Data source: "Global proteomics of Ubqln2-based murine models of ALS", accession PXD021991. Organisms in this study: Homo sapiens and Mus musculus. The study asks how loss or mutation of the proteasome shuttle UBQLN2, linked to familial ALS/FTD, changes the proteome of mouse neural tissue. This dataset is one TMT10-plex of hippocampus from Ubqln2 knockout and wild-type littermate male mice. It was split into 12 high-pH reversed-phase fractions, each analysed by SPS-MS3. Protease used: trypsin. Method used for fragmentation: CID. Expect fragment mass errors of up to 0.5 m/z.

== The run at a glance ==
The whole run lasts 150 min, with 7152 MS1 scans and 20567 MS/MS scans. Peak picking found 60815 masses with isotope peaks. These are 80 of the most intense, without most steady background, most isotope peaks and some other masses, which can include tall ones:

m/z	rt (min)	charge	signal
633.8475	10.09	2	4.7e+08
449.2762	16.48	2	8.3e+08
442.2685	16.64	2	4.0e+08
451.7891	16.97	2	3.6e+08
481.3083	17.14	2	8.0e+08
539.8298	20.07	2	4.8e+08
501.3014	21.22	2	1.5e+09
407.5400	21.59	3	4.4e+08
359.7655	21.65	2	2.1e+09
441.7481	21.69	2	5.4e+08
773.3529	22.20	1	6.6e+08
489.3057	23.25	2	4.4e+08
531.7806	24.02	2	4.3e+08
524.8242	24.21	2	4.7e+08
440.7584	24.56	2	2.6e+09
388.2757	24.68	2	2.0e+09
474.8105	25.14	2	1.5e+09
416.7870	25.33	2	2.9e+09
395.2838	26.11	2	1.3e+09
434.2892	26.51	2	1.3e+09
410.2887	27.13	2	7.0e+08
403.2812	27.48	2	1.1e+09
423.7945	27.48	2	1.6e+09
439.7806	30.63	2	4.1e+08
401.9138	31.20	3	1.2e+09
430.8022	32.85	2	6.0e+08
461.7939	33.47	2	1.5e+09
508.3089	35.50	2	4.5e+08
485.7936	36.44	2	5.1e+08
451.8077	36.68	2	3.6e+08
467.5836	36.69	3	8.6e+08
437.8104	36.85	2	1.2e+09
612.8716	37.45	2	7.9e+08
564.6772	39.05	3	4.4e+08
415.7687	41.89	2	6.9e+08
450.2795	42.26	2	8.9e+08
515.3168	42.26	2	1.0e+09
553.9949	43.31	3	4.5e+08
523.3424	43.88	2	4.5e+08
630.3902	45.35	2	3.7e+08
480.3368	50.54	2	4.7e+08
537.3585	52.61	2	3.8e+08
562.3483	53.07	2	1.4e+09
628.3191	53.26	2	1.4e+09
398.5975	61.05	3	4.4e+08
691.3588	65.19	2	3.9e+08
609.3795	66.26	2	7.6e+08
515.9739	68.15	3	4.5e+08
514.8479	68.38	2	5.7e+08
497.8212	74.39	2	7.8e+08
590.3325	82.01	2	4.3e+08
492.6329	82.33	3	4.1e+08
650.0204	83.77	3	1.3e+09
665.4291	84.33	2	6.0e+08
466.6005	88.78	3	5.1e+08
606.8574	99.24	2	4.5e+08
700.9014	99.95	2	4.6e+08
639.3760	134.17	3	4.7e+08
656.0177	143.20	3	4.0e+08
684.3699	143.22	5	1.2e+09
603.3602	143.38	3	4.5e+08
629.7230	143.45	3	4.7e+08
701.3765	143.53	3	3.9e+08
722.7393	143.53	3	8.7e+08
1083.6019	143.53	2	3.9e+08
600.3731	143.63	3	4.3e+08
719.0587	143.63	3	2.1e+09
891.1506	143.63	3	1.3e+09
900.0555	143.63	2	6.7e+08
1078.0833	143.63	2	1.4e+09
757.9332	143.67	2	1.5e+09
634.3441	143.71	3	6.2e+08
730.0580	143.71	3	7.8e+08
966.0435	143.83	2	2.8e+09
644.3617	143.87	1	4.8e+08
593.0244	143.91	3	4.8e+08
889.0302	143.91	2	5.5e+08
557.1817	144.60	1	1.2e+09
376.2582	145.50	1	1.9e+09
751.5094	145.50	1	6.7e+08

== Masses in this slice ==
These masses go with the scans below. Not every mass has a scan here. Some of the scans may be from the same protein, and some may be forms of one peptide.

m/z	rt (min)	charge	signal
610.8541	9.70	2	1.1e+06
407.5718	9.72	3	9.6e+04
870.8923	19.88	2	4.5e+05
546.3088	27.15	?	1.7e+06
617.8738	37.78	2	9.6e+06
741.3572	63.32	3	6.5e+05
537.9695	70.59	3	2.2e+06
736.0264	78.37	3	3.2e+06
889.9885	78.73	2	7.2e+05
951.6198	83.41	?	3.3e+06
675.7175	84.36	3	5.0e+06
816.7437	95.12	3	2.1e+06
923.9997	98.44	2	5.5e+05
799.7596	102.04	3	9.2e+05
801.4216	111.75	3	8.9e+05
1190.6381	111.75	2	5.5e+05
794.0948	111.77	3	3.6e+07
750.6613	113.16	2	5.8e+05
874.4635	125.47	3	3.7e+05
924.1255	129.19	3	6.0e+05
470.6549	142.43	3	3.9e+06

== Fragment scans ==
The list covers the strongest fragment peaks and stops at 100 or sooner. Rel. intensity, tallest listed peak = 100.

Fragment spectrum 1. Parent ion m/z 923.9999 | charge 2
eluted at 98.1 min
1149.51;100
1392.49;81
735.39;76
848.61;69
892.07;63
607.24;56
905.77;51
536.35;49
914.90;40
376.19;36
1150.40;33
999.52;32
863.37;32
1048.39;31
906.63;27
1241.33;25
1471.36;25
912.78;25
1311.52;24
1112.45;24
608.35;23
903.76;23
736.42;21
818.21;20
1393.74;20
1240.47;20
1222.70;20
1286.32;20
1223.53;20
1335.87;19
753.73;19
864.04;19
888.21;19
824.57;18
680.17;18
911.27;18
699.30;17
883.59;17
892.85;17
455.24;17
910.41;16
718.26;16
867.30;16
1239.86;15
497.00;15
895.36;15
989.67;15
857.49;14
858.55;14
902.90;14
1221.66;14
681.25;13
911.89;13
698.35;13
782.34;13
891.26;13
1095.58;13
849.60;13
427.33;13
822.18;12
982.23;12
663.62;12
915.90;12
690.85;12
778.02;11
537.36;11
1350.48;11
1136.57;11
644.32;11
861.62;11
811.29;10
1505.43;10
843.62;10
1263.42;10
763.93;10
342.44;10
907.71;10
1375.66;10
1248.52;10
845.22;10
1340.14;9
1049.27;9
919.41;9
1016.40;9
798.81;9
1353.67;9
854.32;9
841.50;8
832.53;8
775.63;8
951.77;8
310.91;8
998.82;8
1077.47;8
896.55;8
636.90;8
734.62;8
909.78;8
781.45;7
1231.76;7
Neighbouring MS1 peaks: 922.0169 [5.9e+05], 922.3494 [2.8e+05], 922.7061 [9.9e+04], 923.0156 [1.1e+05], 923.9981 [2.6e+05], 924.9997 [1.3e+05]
Sequence: VNQIGSVTEAIQAC[+57.0215]K[+229.1629]
Certainty: firm
Interpreted peaks: [(376.19, "y(1) +K[+229.1629]"), (536.35, "y(2) +C[+57.0215]"), (607.24, "y(3) +A"), (735.39, "y(4) +Q"), (848.61, "y(5) +I"), (919.41, "y(6) +A"), (1048.39, "y(7) +E"), (1149.51, "y(8) +T"), (1248.52, "y(9) +V"), (1392.49, "y(11) +GS"), (455.24, "b(4)"), (698.35, "b(7) +GSV"), (999.52, "b(10) +TEA"), (1112.45, "b(11) +I"), (1240.47, "b(12) +Q"), (1311.52, "b(13) +A"), (718.26, "y(4)-NH3"), (1231.76, "y(9)-NH3"), (1375.66, "y(11)-NH3"), (781.45, "b(8)-H2O"), (782.34, "b(8)-NH3"), (910.41, "b(9)-H2O"), (911.27, "b(9)-NH3"), (914.90, "p-H2O(2+)"), (537.36, "y(2) isotope"), (608.35, "y(3) isotope"), (736.42, "y(4) isotope"), (849.60, "y(5) isotope"), (1049.27, "y(7) isotope"), (1150.40, "y(8) isotope")]

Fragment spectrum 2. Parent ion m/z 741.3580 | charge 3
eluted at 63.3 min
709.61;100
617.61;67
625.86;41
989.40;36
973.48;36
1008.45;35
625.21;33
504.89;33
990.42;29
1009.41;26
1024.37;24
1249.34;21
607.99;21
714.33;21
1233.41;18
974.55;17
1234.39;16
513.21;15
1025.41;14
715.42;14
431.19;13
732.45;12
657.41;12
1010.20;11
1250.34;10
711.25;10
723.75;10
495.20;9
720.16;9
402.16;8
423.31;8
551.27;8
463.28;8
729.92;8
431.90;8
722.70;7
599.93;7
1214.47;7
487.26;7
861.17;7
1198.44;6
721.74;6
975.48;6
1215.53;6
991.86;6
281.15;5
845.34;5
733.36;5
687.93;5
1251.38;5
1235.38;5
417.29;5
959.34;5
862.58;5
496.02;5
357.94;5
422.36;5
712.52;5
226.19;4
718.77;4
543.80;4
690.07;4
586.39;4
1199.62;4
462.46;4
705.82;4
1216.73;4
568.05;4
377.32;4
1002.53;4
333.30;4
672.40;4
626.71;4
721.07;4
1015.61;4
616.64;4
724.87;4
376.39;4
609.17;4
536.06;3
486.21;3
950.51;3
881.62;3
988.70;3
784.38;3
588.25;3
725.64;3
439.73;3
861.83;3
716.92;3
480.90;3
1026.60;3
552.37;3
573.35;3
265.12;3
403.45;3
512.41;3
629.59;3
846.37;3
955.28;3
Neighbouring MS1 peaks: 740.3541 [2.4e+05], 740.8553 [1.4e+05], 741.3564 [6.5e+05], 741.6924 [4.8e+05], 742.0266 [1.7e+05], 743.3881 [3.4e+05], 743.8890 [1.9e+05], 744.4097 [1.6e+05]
Sequence: [+229.1629]-TAPSAGM[+15.9949]QPQPSLC[+57.0215]SSAMR
Certainty: firm
Interpreted peaks: [(551.27, "y(5)"), (711.25, "y(6) +C[+57.0215]"), (1008.45, "y(9) +PSL"), (504.89, "y(9)(2+)"), (1233.41, "y(11) +PQ"), (617.61, "y(11)(2+)"), (402.16, "b(2) +[+229.1629]-TA"), (586.39, "b(4) +PS"), (657.41, "b(5) +A"), (714.33, "b(6) +G"), (431.19, "b(7)(2+) +M[+15.9949]"), (989.40, "b(8) +Q"), (495.20, "b(8)(2+)"), (1214.47, "b(10) +PQ"), (607.99, "b(10)(2+)"), (1024.37, "b(18)(2+)"), (552.37, "y(5) isotope"), (990.42, "b(8) isotope"), (1009.41, "y(9) isotope"), (1234.39, "y(11) isotope")]

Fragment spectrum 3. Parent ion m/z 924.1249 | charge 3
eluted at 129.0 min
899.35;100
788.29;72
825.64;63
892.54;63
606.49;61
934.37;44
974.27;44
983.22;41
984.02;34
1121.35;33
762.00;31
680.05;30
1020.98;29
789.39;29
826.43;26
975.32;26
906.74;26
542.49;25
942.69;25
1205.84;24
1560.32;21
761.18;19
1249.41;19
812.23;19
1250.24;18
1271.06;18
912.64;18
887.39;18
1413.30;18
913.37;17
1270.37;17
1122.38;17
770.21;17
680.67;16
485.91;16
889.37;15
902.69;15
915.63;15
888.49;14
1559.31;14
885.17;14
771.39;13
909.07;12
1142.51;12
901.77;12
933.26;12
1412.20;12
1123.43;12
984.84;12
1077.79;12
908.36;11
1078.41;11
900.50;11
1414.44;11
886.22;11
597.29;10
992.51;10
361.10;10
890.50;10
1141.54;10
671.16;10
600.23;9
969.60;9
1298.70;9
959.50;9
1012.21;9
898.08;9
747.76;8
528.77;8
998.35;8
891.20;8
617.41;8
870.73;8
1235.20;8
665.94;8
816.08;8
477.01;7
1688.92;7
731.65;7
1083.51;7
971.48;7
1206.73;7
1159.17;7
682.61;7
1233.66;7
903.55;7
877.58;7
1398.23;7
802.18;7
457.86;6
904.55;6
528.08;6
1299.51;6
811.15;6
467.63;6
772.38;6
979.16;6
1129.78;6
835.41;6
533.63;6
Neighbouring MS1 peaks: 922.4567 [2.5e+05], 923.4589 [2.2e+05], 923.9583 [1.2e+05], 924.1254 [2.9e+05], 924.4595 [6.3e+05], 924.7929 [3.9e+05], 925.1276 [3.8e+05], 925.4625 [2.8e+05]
Sequence: [+229.1629]-LAC[+57.0215]THTGIQFYQFSVGNQQEGR
Certainty: firm
Interpreted peaks: [(361.10, "y(3) +EGR"), (788.29, "y(7)"), (887.39, "y(8) +V"), (974.27, "y(9) +S"), (1121.35, "y(10) +F"), (1249.41, "y(11) +Q"), (812.23, "b(5)"), (913.37, "b(6) +T"), (1083.51, "b(8) +GI"), (606.49, "b(9)(2+) +Q"), (680.05, "b(10)(2+) +F"), (761.18, "b(11)(2+) +Y"), (825.64, "b(12)(2+) +Q"), (899.35, "b(13)(2+) +F"), (1141.54, "b(18)(2+)"), (1298.70, "b(21)(2+) +QEG"), (770.21, "y(7)-H2O"), (835.41, "y(14)-H2O(2+)"), (789.39, "y(7) isotope"), (975.32, "y(9) isotope"), (1122.38, "y(10) isotope"), (1250.24, "y(11) isotope")]

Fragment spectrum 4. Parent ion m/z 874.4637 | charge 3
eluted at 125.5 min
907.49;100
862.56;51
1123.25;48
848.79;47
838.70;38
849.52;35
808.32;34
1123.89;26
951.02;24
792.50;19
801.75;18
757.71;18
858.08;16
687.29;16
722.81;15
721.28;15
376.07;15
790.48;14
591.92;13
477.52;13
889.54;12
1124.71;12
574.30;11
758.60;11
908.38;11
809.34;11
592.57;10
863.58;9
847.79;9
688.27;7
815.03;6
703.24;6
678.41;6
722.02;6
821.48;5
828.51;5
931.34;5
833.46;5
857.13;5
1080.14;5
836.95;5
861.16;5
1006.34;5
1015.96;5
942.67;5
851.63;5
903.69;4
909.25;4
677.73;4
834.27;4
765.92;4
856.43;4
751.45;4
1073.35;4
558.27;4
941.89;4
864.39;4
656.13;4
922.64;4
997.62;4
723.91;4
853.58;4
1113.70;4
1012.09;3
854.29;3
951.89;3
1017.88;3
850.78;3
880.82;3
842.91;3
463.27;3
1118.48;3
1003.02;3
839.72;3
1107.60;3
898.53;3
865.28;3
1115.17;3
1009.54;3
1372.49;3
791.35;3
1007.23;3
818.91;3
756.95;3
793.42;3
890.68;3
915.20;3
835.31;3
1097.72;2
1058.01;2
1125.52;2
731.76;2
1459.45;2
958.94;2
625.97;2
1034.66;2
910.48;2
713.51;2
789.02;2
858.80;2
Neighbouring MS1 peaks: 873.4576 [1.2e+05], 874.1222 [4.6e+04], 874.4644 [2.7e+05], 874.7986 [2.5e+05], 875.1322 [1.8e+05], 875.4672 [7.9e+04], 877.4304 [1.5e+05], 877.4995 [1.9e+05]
Sequence: [+229.1629]-TVQEPPGSM[+15.9949]SIAASLVSEDTK[+229.1629]
Certainty: firm
Interpreted peaks: [(376.07, "y(1) +K[+229.1629]"), (477.52, "y(2) +T"), (721.28, "y(4) +ED"), (808.32, "y(5) +S"), (1107.60, "y(8) +SLV"), (558.27, "b(3) +[+229.1629]-TVQ"), (687.29, "b(4) +E"), (1372.49, "b(11)"), (722.81, "b(12)(2+) +A"), (757.71, "b(13)(2+) +A"), (801.75, "b(14)(2+) +S"), (858.08, "b(15)(2+) +L"), (951.02, "b(17)(2+) +VS"), (1123.25, "b(20)(2+) +EDT"), (574.30, "y(3)-H2O"), (703.24, "y(4)-H2O"), (889.54, "y(6)-H2O"), (792.50, "b(14)-H2O(2+)"), (848.79, "b(15)-H2O(2+)"), (907.49, "y(6) or b(16)(2+)"), (688.27, "b(4) isotope"), (809.34, "y(5) isotope"), (890.68, "y(6)-H2O isotope")]

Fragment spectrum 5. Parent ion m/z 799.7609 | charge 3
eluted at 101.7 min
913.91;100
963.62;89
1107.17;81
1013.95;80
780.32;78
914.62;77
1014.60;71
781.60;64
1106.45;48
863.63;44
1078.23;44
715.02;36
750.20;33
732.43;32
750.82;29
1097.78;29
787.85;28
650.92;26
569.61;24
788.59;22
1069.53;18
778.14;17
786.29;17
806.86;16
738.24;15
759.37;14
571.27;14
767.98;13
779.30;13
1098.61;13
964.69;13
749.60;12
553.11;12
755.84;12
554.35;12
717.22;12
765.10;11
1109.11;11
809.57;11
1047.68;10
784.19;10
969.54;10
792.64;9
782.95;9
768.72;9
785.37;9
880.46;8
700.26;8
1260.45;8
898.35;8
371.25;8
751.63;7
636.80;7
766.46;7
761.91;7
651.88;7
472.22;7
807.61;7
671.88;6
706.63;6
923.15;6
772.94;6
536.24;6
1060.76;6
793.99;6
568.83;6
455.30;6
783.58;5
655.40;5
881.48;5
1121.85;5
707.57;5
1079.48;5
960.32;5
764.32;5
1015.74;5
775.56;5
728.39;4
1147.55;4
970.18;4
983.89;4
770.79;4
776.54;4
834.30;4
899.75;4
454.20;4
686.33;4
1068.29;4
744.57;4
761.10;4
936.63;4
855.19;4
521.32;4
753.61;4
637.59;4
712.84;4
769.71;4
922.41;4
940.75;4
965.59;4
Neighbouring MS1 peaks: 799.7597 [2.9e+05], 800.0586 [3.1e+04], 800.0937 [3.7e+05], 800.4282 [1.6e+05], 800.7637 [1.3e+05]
Sequence: NAGQTVTIIAQYK[+229.1629]PEEYSR
Certainty: firm
Interpreted peaks: [(780.32, "y(6)"), (650.92, "y(8)(2+) +YK[+229.1629]"), (715.02, "y(9)(2+) +Q"), (750.20, "y(10)(2+) +A"), (806.86, "y(11)(2+) +I"), (863.63, "y(12)(2+) +I"), (913.91, "y(13)(2+) +T"), (963.62, "y(14)(2+) +V"), (1013.95, "y(15)(2+) +T"), (1078.23, "y(16)(2+) +Q"), (1106.45, "y(17)(2+) +G"), (738.24, "y(17)(3+)"), (371.25, "b(4)"), (472.22, "b(5) +T"), (571.27, "b(6) +V"), (969.54, "b(10)"), (809.57, "b(13)(2+) +QYK[+229.1629]"), (536.24, "y(4)-H2O"), (454.20, "b(5)-H2O"), (880.46, "b(9)-H2O"), (1097.78, "b(11) or y(17)-H2O(2+)")]

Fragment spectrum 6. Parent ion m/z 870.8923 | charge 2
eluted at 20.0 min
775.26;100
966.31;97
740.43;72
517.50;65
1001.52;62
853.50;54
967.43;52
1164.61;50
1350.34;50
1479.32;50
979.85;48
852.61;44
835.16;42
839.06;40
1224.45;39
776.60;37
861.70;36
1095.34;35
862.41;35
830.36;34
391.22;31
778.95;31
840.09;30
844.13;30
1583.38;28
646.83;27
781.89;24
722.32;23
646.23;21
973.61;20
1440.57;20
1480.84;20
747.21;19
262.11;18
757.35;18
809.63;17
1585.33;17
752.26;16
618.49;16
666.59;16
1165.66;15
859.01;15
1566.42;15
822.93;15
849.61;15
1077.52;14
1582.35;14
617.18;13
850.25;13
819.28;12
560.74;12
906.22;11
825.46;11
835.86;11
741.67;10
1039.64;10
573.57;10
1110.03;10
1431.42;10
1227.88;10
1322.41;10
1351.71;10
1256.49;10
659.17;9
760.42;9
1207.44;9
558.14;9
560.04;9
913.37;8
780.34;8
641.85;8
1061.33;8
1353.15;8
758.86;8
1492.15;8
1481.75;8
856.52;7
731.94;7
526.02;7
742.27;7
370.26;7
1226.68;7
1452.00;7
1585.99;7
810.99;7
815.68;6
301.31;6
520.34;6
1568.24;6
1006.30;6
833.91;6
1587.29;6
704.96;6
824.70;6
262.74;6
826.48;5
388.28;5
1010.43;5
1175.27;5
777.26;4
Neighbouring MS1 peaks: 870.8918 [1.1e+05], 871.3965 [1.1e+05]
Sequence: [+229.1629]-ASEEEPEYGEESR
Certainty: firm
Interpreted peaks: [(262.11, "y(2) +SR"), (391.22, "y(3) +E"), (520.34, "y(4) +E"), (740.43, "y(6) +YG"), (966.31, "y(8) +PE"), (1095.34, "y(9) +E"), (1224.45, "y(10) +E"), (1440.57, "y(12) +SE"), (301.31, "b(1) +[+229.1629]-A"), (388.28, "b(2) +S"), (517.50, "b(3) +E"), (646.23, "b(4) +E"), (775.26, "b(5) +E"), (1001.52, "b(7) +PE"), (1164.61, "b(8) +Y"), (1350.34, "b(10) +GE"), (1566.42, "b(12) +ES"), (722.32, "y(6)-H2O"), (1207.44, "y(10)-NH3"), (370.26, "b(2)-H2O"), (757.35, "b(5)-H2O"), (747.21, "a(5)"), (861.70, "p-H2O(2+)"), (967.43, "y(8) isotope"), (1165.66, "b(8) isotope")]

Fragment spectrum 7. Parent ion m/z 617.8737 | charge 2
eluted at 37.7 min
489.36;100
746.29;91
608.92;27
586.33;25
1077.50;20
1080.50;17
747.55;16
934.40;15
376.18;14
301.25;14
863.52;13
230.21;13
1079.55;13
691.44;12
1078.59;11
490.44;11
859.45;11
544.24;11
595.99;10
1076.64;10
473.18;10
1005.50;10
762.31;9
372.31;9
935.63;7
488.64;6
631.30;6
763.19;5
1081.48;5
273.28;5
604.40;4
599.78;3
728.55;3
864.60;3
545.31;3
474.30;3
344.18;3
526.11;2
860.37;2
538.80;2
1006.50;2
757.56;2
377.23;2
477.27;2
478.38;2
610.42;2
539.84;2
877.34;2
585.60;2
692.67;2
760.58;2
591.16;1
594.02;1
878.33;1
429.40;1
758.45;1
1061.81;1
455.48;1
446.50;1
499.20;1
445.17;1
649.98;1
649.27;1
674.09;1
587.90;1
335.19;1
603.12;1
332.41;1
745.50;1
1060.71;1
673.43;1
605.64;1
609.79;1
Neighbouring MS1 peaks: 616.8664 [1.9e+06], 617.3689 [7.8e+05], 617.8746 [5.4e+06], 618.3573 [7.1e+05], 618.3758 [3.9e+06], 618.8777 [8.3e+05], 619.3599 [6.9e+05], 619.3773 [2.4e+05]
Sequence: [+229.1629]-AATASDIK[+229.1629]
Certainty: firm
Interpreted peaks: [(376.18, "y(1) +K[+229.1629]"), (489.36, "y(2) +I"), (604.40, "y(3) +D"), (691.44, "y(4) +S"), (762.31, "y(5) +A"), (863.52, "y(6) +T"), (934.40, "y(7) +A"), (301.25, "b(1) +[+229.1629]-A"), (372.31, "b(2) +A"), (473.18, "b(3) +T"), (544.24, "b(4) +A"), (631.30, "b(5) +S"), (746.29, "b(6) +D"), (859.45, "b(7) +I"), (586.33, "y(3)-H2O"), (526.11, "b(4)-H2O"), (273.28, "a(1)"), (344.18, "a(2)"), (608.92, "p-H2O(2+)"), (377.23, "y(1) isotope"), (474.30, "b(3) isotope"), (490.44, "y(2) isotope"), (545.31, "b(4) isotope"), (763.19, "y(5) isotope"), (860.37, "b(7) isotope"), (864.60, "y(6) isotope")]

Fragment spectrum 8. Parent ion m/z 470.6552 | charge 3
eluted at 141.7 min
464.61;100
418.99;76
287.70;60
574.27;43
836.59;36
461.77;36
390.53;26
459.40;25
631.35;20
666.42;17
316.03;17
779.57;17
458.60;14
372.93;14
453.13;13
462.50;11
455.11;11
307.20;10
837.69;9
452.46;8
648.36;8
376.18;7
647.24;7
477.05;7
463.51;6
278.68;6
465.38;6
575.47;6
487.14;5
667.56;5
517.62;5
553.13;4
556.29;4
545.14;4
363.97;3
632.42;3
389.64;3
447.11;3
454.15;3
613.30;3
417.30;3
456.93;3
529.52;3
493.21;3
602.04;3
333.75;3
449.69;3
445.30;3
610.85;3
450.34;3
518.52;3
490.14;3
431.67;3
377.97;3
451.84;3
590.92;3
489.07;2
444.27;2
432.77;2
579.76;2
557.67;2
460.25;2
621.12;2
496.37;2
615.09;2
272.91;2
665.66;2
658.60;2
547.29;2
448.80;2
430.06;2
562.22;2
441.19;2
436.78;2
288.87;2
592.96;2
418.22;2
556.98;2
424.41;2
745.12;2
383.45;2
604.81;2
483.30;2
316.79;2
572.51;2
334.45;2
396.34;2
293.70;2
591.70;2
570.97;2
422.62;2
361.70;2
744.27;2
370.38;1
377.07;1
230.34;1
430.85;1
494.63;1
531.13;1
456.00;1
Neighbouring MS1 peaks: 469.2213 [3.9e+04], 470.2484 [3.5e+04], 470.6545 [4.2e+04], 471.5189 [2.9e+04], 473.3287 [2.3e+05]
Sequence: [+229.1629]-PIIILGPTK[+229.1629]
Certainty: firm
Interpreted peaks: [(376.18, "y(1) +K[+229.1629]"), (574.27, "y(3) +PT"), (287.70, "y(3)(2+)"), (631.35, "y(4) +G"), (316.03, "y(4)(2+)"), (372.93, "y(5)(2+) +L"), (666.42, "b(4)"), (779.57, "b(5) +L"), (390.53, "b(5)(2+)"), (836.59, "b(6) +G"), (418.99, "b(6)(2+)"), (307.20, "y(4)-H2O(2+)"), (458.60, "b(7)-H2O(2+)"), (464.61, "p-H2O(3+)"), (377.07, "y(1) isotope"), (632.42, "y(4) isotope"), (667.56, "b(4) isotope"), (837.69, "b(6) isotope")]

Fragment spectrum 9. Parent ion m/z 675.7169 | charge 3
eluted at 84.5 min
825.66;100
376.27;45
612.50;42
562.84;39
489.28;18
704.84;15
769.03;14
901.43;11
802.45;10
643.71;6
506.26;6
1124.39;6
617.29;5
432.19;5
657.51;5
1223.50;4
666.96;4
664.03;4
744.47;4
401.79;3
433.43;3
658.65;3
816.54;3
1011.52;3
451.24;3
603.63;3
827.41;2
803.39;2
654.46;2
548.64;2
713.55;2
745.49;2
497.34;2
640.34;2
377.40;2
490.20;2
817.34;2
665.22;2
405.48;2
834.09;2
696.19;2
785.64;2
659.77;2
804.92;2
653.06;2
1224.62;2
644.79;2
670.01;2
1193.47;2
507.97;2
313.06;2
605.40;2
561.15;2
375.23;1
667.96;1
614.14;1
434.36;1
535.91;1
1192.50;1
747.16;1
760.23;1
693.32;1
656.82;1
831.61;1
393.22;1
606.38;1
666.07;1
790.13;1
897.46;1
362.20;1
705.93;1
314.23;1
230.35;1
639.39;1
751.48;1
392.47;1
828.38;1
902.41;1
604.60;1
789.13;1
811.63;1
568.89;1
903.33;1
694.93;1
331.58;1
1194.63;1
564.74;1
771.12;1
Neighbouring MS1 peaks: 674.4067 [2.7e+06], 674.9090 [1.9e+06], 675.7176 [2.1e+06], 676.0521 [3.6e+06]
Sequence: [+229.1629]-DSPPPSSNIVQGQIK[+229.1629]
Certainty: firm
Interpreted peaks: [(376.27, "y(1) +K[+229.1629]"), (489.28, "y(2) +I"), (617.29, "y(3) +Q"), (802.45, "y(5) +QG"), (401.79, "y(5)(2+)"), (901.43, "y(6) +V"), (451.24, "y(6)(2+)"), (432.19, "b(2) +[+229.1629]-DS"), (1011.52, "b(8)"), (506.26, "b(8)(2+)"), (1124.39, "b(9) +I"), (562.84, "b(9)(2+)"), (1223.50, "b(10) +V"), (612.50, "b(10)(2+)"), (704.84, "b(12)(2+) +QG"), (769.03, "b(13)(2+) +Q"), (825.66, "b(14)(2+) +I"), (497.34, "b(8)-H2O(2+)"), (816.54, "b(14)-H2O(2+)"), (377.40, "y(1) isotope"), (490.20, "y(2) isotope"), (803.39, "y(5) isotope"), (902.41, "y(6) isotope"), (1224.62, "b(10) isotope")]

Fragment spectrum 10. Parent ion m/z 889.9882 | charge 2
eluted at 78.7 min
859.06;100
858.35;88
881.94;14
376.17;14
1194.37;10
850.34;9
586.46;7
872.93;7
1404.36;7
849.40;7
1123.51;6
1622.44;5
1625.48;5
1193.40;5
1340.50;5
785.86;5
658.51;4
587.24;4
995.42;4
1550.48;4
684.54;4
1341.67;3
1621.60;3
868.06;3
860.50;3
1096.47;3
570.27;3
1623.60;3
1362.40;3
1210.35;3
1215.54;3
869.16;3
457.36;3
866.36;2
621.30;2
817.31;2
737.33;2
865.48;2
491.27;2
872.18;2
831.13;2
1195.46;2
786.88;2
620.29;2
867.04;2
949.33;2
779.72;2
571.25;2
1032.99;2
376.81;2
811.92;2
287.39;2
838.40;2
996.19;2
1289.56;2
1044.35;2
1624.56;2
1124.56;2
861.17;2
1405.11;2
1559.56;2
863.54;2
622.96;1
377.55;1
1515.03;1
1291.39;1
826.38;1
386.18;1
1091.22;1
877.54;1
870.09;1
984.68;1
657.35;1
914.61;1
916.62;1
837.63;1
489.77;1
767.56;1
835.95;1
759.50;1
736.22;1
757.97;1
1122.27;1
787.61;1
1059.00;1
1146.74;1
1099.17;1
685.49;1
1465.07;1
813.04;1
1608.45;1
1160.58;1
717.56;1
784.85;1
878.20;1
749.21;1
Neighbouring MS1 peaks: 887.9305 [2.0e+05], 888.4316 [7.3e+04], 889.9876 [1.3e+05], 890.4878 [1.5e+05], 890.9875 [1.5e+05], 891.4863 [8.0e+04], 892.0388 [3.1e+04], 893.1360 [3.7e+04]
Sequence: [+229.1629]-STFGNEEQAPLK[+229.1629]
Certainty: good
Interpreted peaks: [(376.17, "y(1) +K[+229.1629]"), (586.46, "y(3) +PL"), (865.48, "b(6)"), (1193.40, "b(9) +EQA"), (881.94, "p-NH3(2+)")]

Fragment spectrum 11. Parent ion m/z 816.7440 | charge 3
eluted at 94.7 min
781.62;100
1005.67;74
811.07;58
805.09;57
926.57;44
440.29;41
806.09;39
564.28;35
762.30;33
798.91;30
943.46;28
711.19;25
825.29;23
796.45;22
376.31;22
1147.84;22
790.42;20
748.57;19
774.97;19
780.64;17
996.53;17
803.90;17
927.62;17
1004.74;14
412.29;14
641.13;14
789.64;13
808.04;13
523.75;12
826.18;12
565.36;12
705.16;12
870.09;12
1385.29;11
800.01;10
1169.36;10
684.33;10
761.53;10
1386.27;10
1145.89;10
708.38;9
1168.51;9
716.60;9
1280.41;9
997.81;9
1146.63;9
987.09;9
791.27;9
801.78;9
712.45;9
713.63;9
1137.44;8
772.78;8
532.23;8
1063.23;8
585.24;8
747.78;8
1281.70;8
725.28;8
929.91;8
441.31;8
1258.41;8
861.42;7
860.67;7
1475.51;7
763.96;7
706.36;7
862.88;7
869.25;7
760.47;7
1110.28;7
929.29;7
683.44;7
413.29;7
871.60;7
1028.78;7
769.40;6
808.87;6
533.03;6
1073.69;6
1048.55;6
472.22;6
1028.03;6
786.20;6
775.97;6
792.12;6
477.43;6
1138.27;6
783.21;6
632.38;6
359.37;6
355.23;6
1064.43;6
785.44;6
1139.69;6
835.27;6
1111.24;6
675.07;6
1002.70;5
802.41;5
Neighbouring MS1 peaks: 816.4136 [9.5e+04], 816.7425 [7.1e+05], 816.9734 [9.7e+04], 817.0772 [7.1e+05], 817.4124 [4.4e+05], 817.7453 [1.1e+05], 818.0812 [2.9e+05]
Sequence: unknown

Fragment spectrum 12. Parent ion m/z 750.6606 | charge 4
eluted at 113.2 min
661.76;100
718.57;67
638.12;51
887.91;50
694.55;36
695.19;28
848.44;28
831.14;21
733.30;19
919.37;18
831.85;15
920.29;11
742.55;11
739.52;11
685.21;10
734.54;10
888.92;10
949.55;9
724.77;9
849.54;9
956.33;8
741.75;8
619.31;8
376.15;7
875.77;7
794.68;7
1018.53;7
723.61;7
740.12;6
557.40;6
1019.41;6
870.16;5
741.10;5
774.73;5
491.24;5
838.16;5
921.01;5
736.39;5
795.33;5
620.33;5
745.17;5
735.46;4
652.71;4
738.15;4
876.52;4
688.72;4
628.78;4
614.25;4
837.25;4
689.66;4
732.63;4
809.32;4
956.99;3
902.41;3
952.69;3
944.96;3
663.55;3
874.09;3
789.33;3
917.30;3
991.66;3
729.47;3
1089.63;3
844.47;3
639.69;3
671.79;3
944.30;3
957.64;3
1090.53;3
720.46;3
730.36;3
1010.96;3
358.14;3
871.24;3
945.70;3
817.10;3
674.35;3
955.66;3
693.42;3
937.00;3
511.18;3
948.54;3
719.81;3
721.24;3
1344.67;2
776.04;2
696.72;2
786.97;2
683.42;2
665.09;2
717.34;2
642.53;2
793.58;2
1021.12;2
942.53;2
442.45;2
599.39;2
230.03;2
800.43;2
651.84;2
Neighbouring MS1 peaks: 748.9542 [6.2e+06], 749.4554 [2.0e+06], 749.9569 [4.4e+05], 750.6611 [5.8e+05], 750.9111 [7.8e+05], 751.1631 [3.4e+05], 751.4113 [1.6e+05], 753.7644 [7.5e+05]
Sequence: unassigned

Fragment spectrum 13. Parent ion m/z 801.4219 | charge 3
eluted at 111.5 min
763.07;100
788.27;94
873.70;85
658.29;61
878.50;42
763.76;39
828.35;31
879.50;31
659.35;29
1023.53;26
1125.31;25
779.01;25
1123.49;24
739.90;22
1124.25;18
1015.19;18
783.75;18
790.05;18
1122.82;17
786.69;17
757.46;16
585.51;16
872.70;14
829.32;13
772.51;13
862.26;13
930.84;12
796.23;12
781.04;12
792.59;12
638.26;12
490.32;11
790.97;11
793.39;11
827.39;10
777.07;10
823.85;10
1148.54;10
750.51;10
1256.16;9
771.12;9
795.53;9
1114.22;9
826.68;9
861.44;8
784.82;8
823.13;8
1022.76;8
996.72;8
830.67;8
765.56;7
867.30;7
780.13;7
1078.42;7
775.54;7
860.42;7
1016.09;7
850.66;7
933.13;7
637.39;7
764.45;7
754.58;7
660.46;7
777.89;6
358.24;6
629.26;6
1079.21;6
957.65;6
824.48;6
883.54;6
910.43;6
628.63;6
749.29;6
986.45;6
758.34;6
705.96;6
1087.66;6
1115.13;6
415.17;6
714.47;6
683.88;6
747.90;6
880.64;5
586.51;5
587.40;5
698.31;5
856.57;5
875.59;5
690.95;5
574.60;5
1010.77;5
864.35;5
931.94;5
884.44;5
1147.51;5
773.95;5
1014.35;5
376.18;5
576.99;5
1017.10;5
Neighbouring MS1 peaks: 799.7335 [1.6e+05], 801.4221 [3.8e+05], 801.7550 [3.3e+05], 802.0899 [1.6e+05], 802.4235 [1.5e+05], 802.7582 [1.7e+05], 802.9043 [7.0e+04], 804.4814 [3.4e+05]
Sequence: [+229.1629]-QGQDVAPPPNPGDQIFNK[+229.1629] + a sodium ion in place of a proton (+21.982 Da) (site open)
Certainty: good
Interpreted peaks: [(376.18, "y(1) +K[+229.1629]"), (490.32, "y(2) +N"), (637.39, "y(3) +F"), (750.51, "y(4) +I"), (878.50, "y(5) +Q"), (585.51, "y(8)(2+) +PGD[+21.9819]"), (690.95, "y(10)(2+) +PN"), (788.27, "y(12)(2+) +PP"), (823.85, "y(13)(2+) +A"), (930.84, "y(15)(2+) +DV"), (415.17, "b(2) +[+229.1629]-QG"), (658.29, "b(4) +QD"), (757.46, "b(5) +V"), (828.35, "b(6) +A"), (763.07, "b(13)(2+)"), (827.39, "b(14)(2+) +Q"), (861.44, "y(5)-NH3"), (779.01, "y(12)-H2O(2+)"), (795.53, "p-H2O(3+)"), (659.35, "b(4) isotope"), (758.34, "b(5) isotope"), (829.32, "b(6) isotope")]

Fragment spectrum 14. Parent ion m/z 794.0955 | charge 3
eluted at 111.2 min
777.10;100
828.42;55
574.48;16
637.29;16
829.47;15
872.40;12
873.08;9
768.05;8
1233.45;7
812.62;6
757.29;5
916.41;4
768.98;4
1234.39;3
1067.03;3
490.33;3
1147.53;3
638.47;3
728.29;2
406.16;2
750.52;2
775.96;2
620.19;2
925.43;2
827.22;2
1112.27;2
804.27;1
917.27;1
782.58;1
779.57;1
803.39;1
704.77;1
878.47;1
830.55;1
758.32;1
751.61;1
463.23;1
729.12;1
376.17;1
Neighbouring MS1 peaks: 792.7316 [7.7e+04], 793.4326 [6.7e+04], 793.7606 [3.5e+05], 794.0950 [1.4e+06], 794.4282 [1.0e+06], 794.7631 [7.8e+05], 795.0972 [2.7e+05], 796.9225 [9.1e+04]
Compared with scan 13, this peptide measures about 21.98 Da lighter. Recurring here: that scan's b(5), b(6), y(2) and y(3). Moved by the same mass, divided by the ion's charge: that scan's y(8)(2+) to 574.48, y(12)(2+) to 777.10, y(13)(2+) to 812.62.
Sequence: [+229.1629]-QGQDVAPPPNPGDQIFNK[+229.1629]
Certainty: firm
Interpreted peaks: [(490.33, "y(2) +NK[+229.1629]"), (637.29, "y(3) +F"), (1147.53, "y(8)"), (574.48, "y(8)(2+)"), (728.29, "y(11)(2+) +PPN"), (777.10, "y(12)(2+) +P"), (812.62, "y(13)(2+) +A"), (757.29, "b(5)"), (828.42, "b(6) +A"), (925.43, "b(7) +P"), (1233.45, "b(10) +PPN"), (872.40, "b(15)(2+)"), (768.05, "y(12)-H2O(2+)"), (638.47, "y(3) isotope"), (758.32, "b(5) isotope"), (829.47, "b(6) isotope"), (1234.39, "b(10) isotope")]

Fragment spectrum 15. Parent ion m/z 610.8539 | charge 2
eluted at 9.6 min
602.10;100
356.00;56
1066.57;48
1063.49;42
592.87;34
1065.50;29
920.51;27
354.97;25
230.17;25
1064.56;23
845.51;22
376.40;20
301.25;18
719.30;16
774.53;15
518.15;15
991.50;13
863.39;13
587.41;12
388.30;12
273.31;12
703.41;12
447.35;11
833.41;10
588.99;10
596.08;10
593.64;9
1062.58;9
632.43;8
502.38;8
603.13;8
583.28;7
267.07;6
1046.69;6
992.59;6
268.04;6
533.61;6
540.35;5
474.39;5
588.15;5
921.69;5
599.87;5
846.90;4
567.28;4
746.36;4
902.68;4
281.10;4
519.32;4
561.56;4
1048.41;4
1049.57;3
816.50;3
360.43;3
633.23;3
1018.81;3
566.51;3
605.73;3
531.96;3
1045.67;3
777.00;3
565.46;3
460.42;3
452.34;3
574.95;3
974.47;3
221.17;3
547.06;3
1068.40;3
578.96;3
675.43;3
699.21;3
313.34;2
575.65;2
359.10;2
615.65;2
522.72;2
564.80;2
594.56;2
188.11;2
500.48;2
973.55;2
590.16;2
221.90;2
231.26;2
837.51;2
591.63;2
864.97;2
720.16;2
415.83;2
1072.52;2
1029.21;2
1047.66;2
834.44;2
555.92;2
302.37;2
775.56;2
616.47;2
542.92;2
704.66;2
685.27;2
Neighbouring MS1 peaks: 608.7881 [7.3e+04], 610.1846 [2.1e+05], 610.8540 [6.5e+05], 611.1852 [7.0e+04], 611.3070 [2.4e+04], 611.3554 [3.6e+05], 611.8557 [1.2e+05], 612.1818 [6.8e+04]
Sequence: [+229.1629]-ASNSNAAK[+229.1629]
Certainty: firm
Interpreted peaks: [(376.40, "y(1) +K[+229.1629]"), (447.35, "y(2) +A"), (518.15, "y(3) +A"), (632.43, "y(4) +N"), (719.30, "y(5) +S"), (833.41, "y(6) +N"), (920.51, "y(7) +S"), (301.25, "b(1) +[+229.1629]-A"), (388.30, "b(2) +S"), (502.38, "b(3) +N"), (703.41, "b(5) +SN"), (774.53, "b(6) +A"), (845.51, "b(7) +A"), (816.50, "y(6)-NH3"), (273.31, "a(1)"), (474.39, "a(3)"), (602.10, "p-H2O(2+)"), (519.32, "y(3) isotope"), (633.23, "y(4) isotope"), (720.16, "y(5) isotope"), (775.56, "b(6) isotope"), (834.44, "y(6) isotope"), (921.69, "y(7) isotope")]

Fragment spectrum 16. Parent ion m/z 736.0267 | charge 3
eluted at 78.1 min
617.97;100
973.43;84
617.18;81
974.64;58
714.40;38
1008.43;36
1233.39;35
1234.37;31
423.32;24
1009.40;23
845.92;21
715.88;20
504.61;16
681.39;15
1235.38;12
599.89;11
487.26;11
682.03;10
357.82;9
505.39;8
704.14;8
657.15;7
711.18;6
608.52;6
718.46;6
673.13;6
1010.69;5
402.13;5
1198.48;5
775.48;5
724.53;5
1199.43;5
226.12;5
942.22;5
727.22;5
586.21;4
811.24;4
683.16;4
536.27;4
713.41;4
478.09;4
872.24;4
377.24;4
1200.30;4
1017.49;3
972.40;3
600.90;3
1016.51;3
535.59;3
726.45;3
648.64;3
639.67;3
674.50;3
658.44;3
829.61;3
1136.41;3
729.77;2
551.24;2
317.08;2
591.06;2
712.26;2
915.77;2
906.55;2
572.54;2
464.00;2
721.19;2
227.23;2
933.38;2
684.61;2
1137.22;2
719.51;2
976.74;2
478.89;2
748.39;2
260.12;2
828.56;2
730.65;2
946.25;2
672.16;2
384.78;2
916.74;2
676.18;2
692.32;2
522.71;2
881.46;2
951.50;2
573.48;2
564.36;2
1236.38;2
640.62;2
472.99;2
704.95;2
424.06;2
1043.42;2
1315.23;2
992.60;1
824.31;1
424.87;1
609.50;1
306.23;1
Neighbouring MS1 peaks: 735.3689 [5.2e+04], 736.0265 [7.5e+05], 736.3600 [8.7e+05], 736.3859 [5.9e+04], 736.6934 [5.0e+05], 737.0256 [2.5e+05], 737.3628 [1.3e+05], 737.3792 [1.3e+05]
Relative to scan 2, this peptide measures about 15.99 Da lighter. The peaks in common include scan 2's b(4), b(6), y(5), y(6), y(9), y(9)(2+), y(11) and y(11)(2+). Shifted by that mass, divided by the ion's charge: that scan's b(7)(2+) to 423.32, b(8) to 973.43, b(8)(2+) to 487.26, b(10) to 1198.48, b(10)(2+) to 599.89.
Sequence: [+229.1629]-TAPSAGMQPQPSLC[+57.0215]SSAMR
Certainty: firm
Interpreted peaks: [(377.24, "y(3) +AMR"), (551.24, "y(5) +SS"), (711.18, "y(6) +C[+57.0215]"), (1008.43, "y(9) +PSL"), (504.61, "y(9)(2+)"), (1136.41, "y(10) +Q"), (1233.39, "y(11) +P"), (617.18, "y(11)(2+)"), (681.39, "y(12)(2+) +Q"), (775.48, "y(14)(2+) +GM"), (402.13, "b(2) +[+229.1629]-TA"), (586.21, "b(4) +PS"), (714.40, "b(6) +AG"), (357.82, "b(6)(2+)"), (423.32, "b(7)(2+) +M"), (973.43, "b(8) +Q"), (487.26, "b(8)(2+)"), (1198.48, "b(10) +PQ"), (599.89, "b(10)(2+)"), (1016.51, "b(18)(2+)"), (712.26, "y(6) isotope"), (1009.40, "y(9) isotope"), (1137.22, "y(10) isotope"), (1199.43, "b(10) isotope"), (1234.37, "y(11) isotope")]

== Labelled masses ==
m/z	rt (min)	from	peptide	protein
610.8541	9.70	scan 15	[+229.1629]-ASNSNAAK[+229.1629]	Mtus2
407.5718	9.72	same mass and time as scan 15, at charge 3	[+229.1629]-ASNSNAAK[+229.1629]	Mtus2
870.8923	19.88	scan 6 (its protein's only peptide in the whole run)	[+229.1629]-ASEEEPEYGEESR	Chgb (rests on one peptide)
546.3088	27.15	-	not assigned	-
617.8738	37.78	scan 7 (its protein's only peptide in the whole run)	[+229.1629]-AATASDIK[+229.1629]	Amer2 (rests on one peptide)
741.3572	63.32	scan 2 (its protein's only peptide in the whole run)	[+229.1629]-TAPSAGM[+15.9949]QPQPSLC[+57.0215]SSAMR	CAMK2G (rests on one peptide)
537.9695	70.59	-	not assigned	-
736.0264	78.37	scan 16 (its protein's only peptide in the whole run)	[+229.1629]-TAPSAGMQPQPSLC[+57.0215]SSAMR	CAMK2G (rests on one peptide)
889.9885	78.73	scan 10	[+229.1629]-STFGNEEQAPLK[+229.1629]	Mtus2
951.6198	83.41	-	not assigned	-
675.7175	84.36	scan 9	[+229.1629]-DSPPPSSNIVQGQIK[+229.1629]	Wdr7
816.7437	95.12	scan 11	not assigned	-
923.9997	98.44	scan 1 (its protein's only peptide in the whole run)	VNQIGSVTEAIQAC[+57.0215]K[+229.1629]	Eno2 (rests on one peptide)
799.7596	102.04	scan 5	NAGQTVTIIAQYK[+229.1629]PEEYSR	Dlg4
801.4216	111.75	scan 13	[+229.1629]-QGQDVAPPPNPGDQIFNK[+229.1629] + a sodium ion in place of a proton (+21.982 Da) (site open)	Mapre3
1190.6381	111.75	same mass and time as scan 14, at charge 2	[+229.1629]-QGQDVAPPPNPGDQIFNK[+229.1629]	Mapre3
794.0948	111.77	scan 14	[+229.1629]-QGQDVAPPPNPGDQIFNK[+229.1629]	Mapre3
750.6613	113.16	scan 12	not assigned	-
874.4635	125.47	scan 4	[+229.1629]-TVQEPPGSM[+15.9949]SIAASLVSEDTK[+229.1629]	Relch
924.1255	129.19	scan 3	[+229.1629]-LAC[+57.0215]THTGIQFYQFSVGNQQEGR	Wdr7
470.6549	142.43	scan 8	[+229.1629]-PIIILGPTK[+229.1629]	Dlg4

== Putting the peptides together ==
- Scans 3 and 9: 2 peptides of WD repeat-containing protein 7 (Wdr7, Q920I9). These scans cover residues 107-128 and 934-948 of its 1489 residues.
- Scans 5 and 8: 2 peptides of Disks large homolog 4 (Dlg4, Q62108). These scans cover residues 381-399 and 536-544 of its 724 residues.
- Scans 10 and 15: 2 peptides of Microtubule-associated tumor suppressor candidate 2 homolog (Mtus2, Q3UHD3). These scans cover residues 805-812 and 867-878 of its 1353 residues.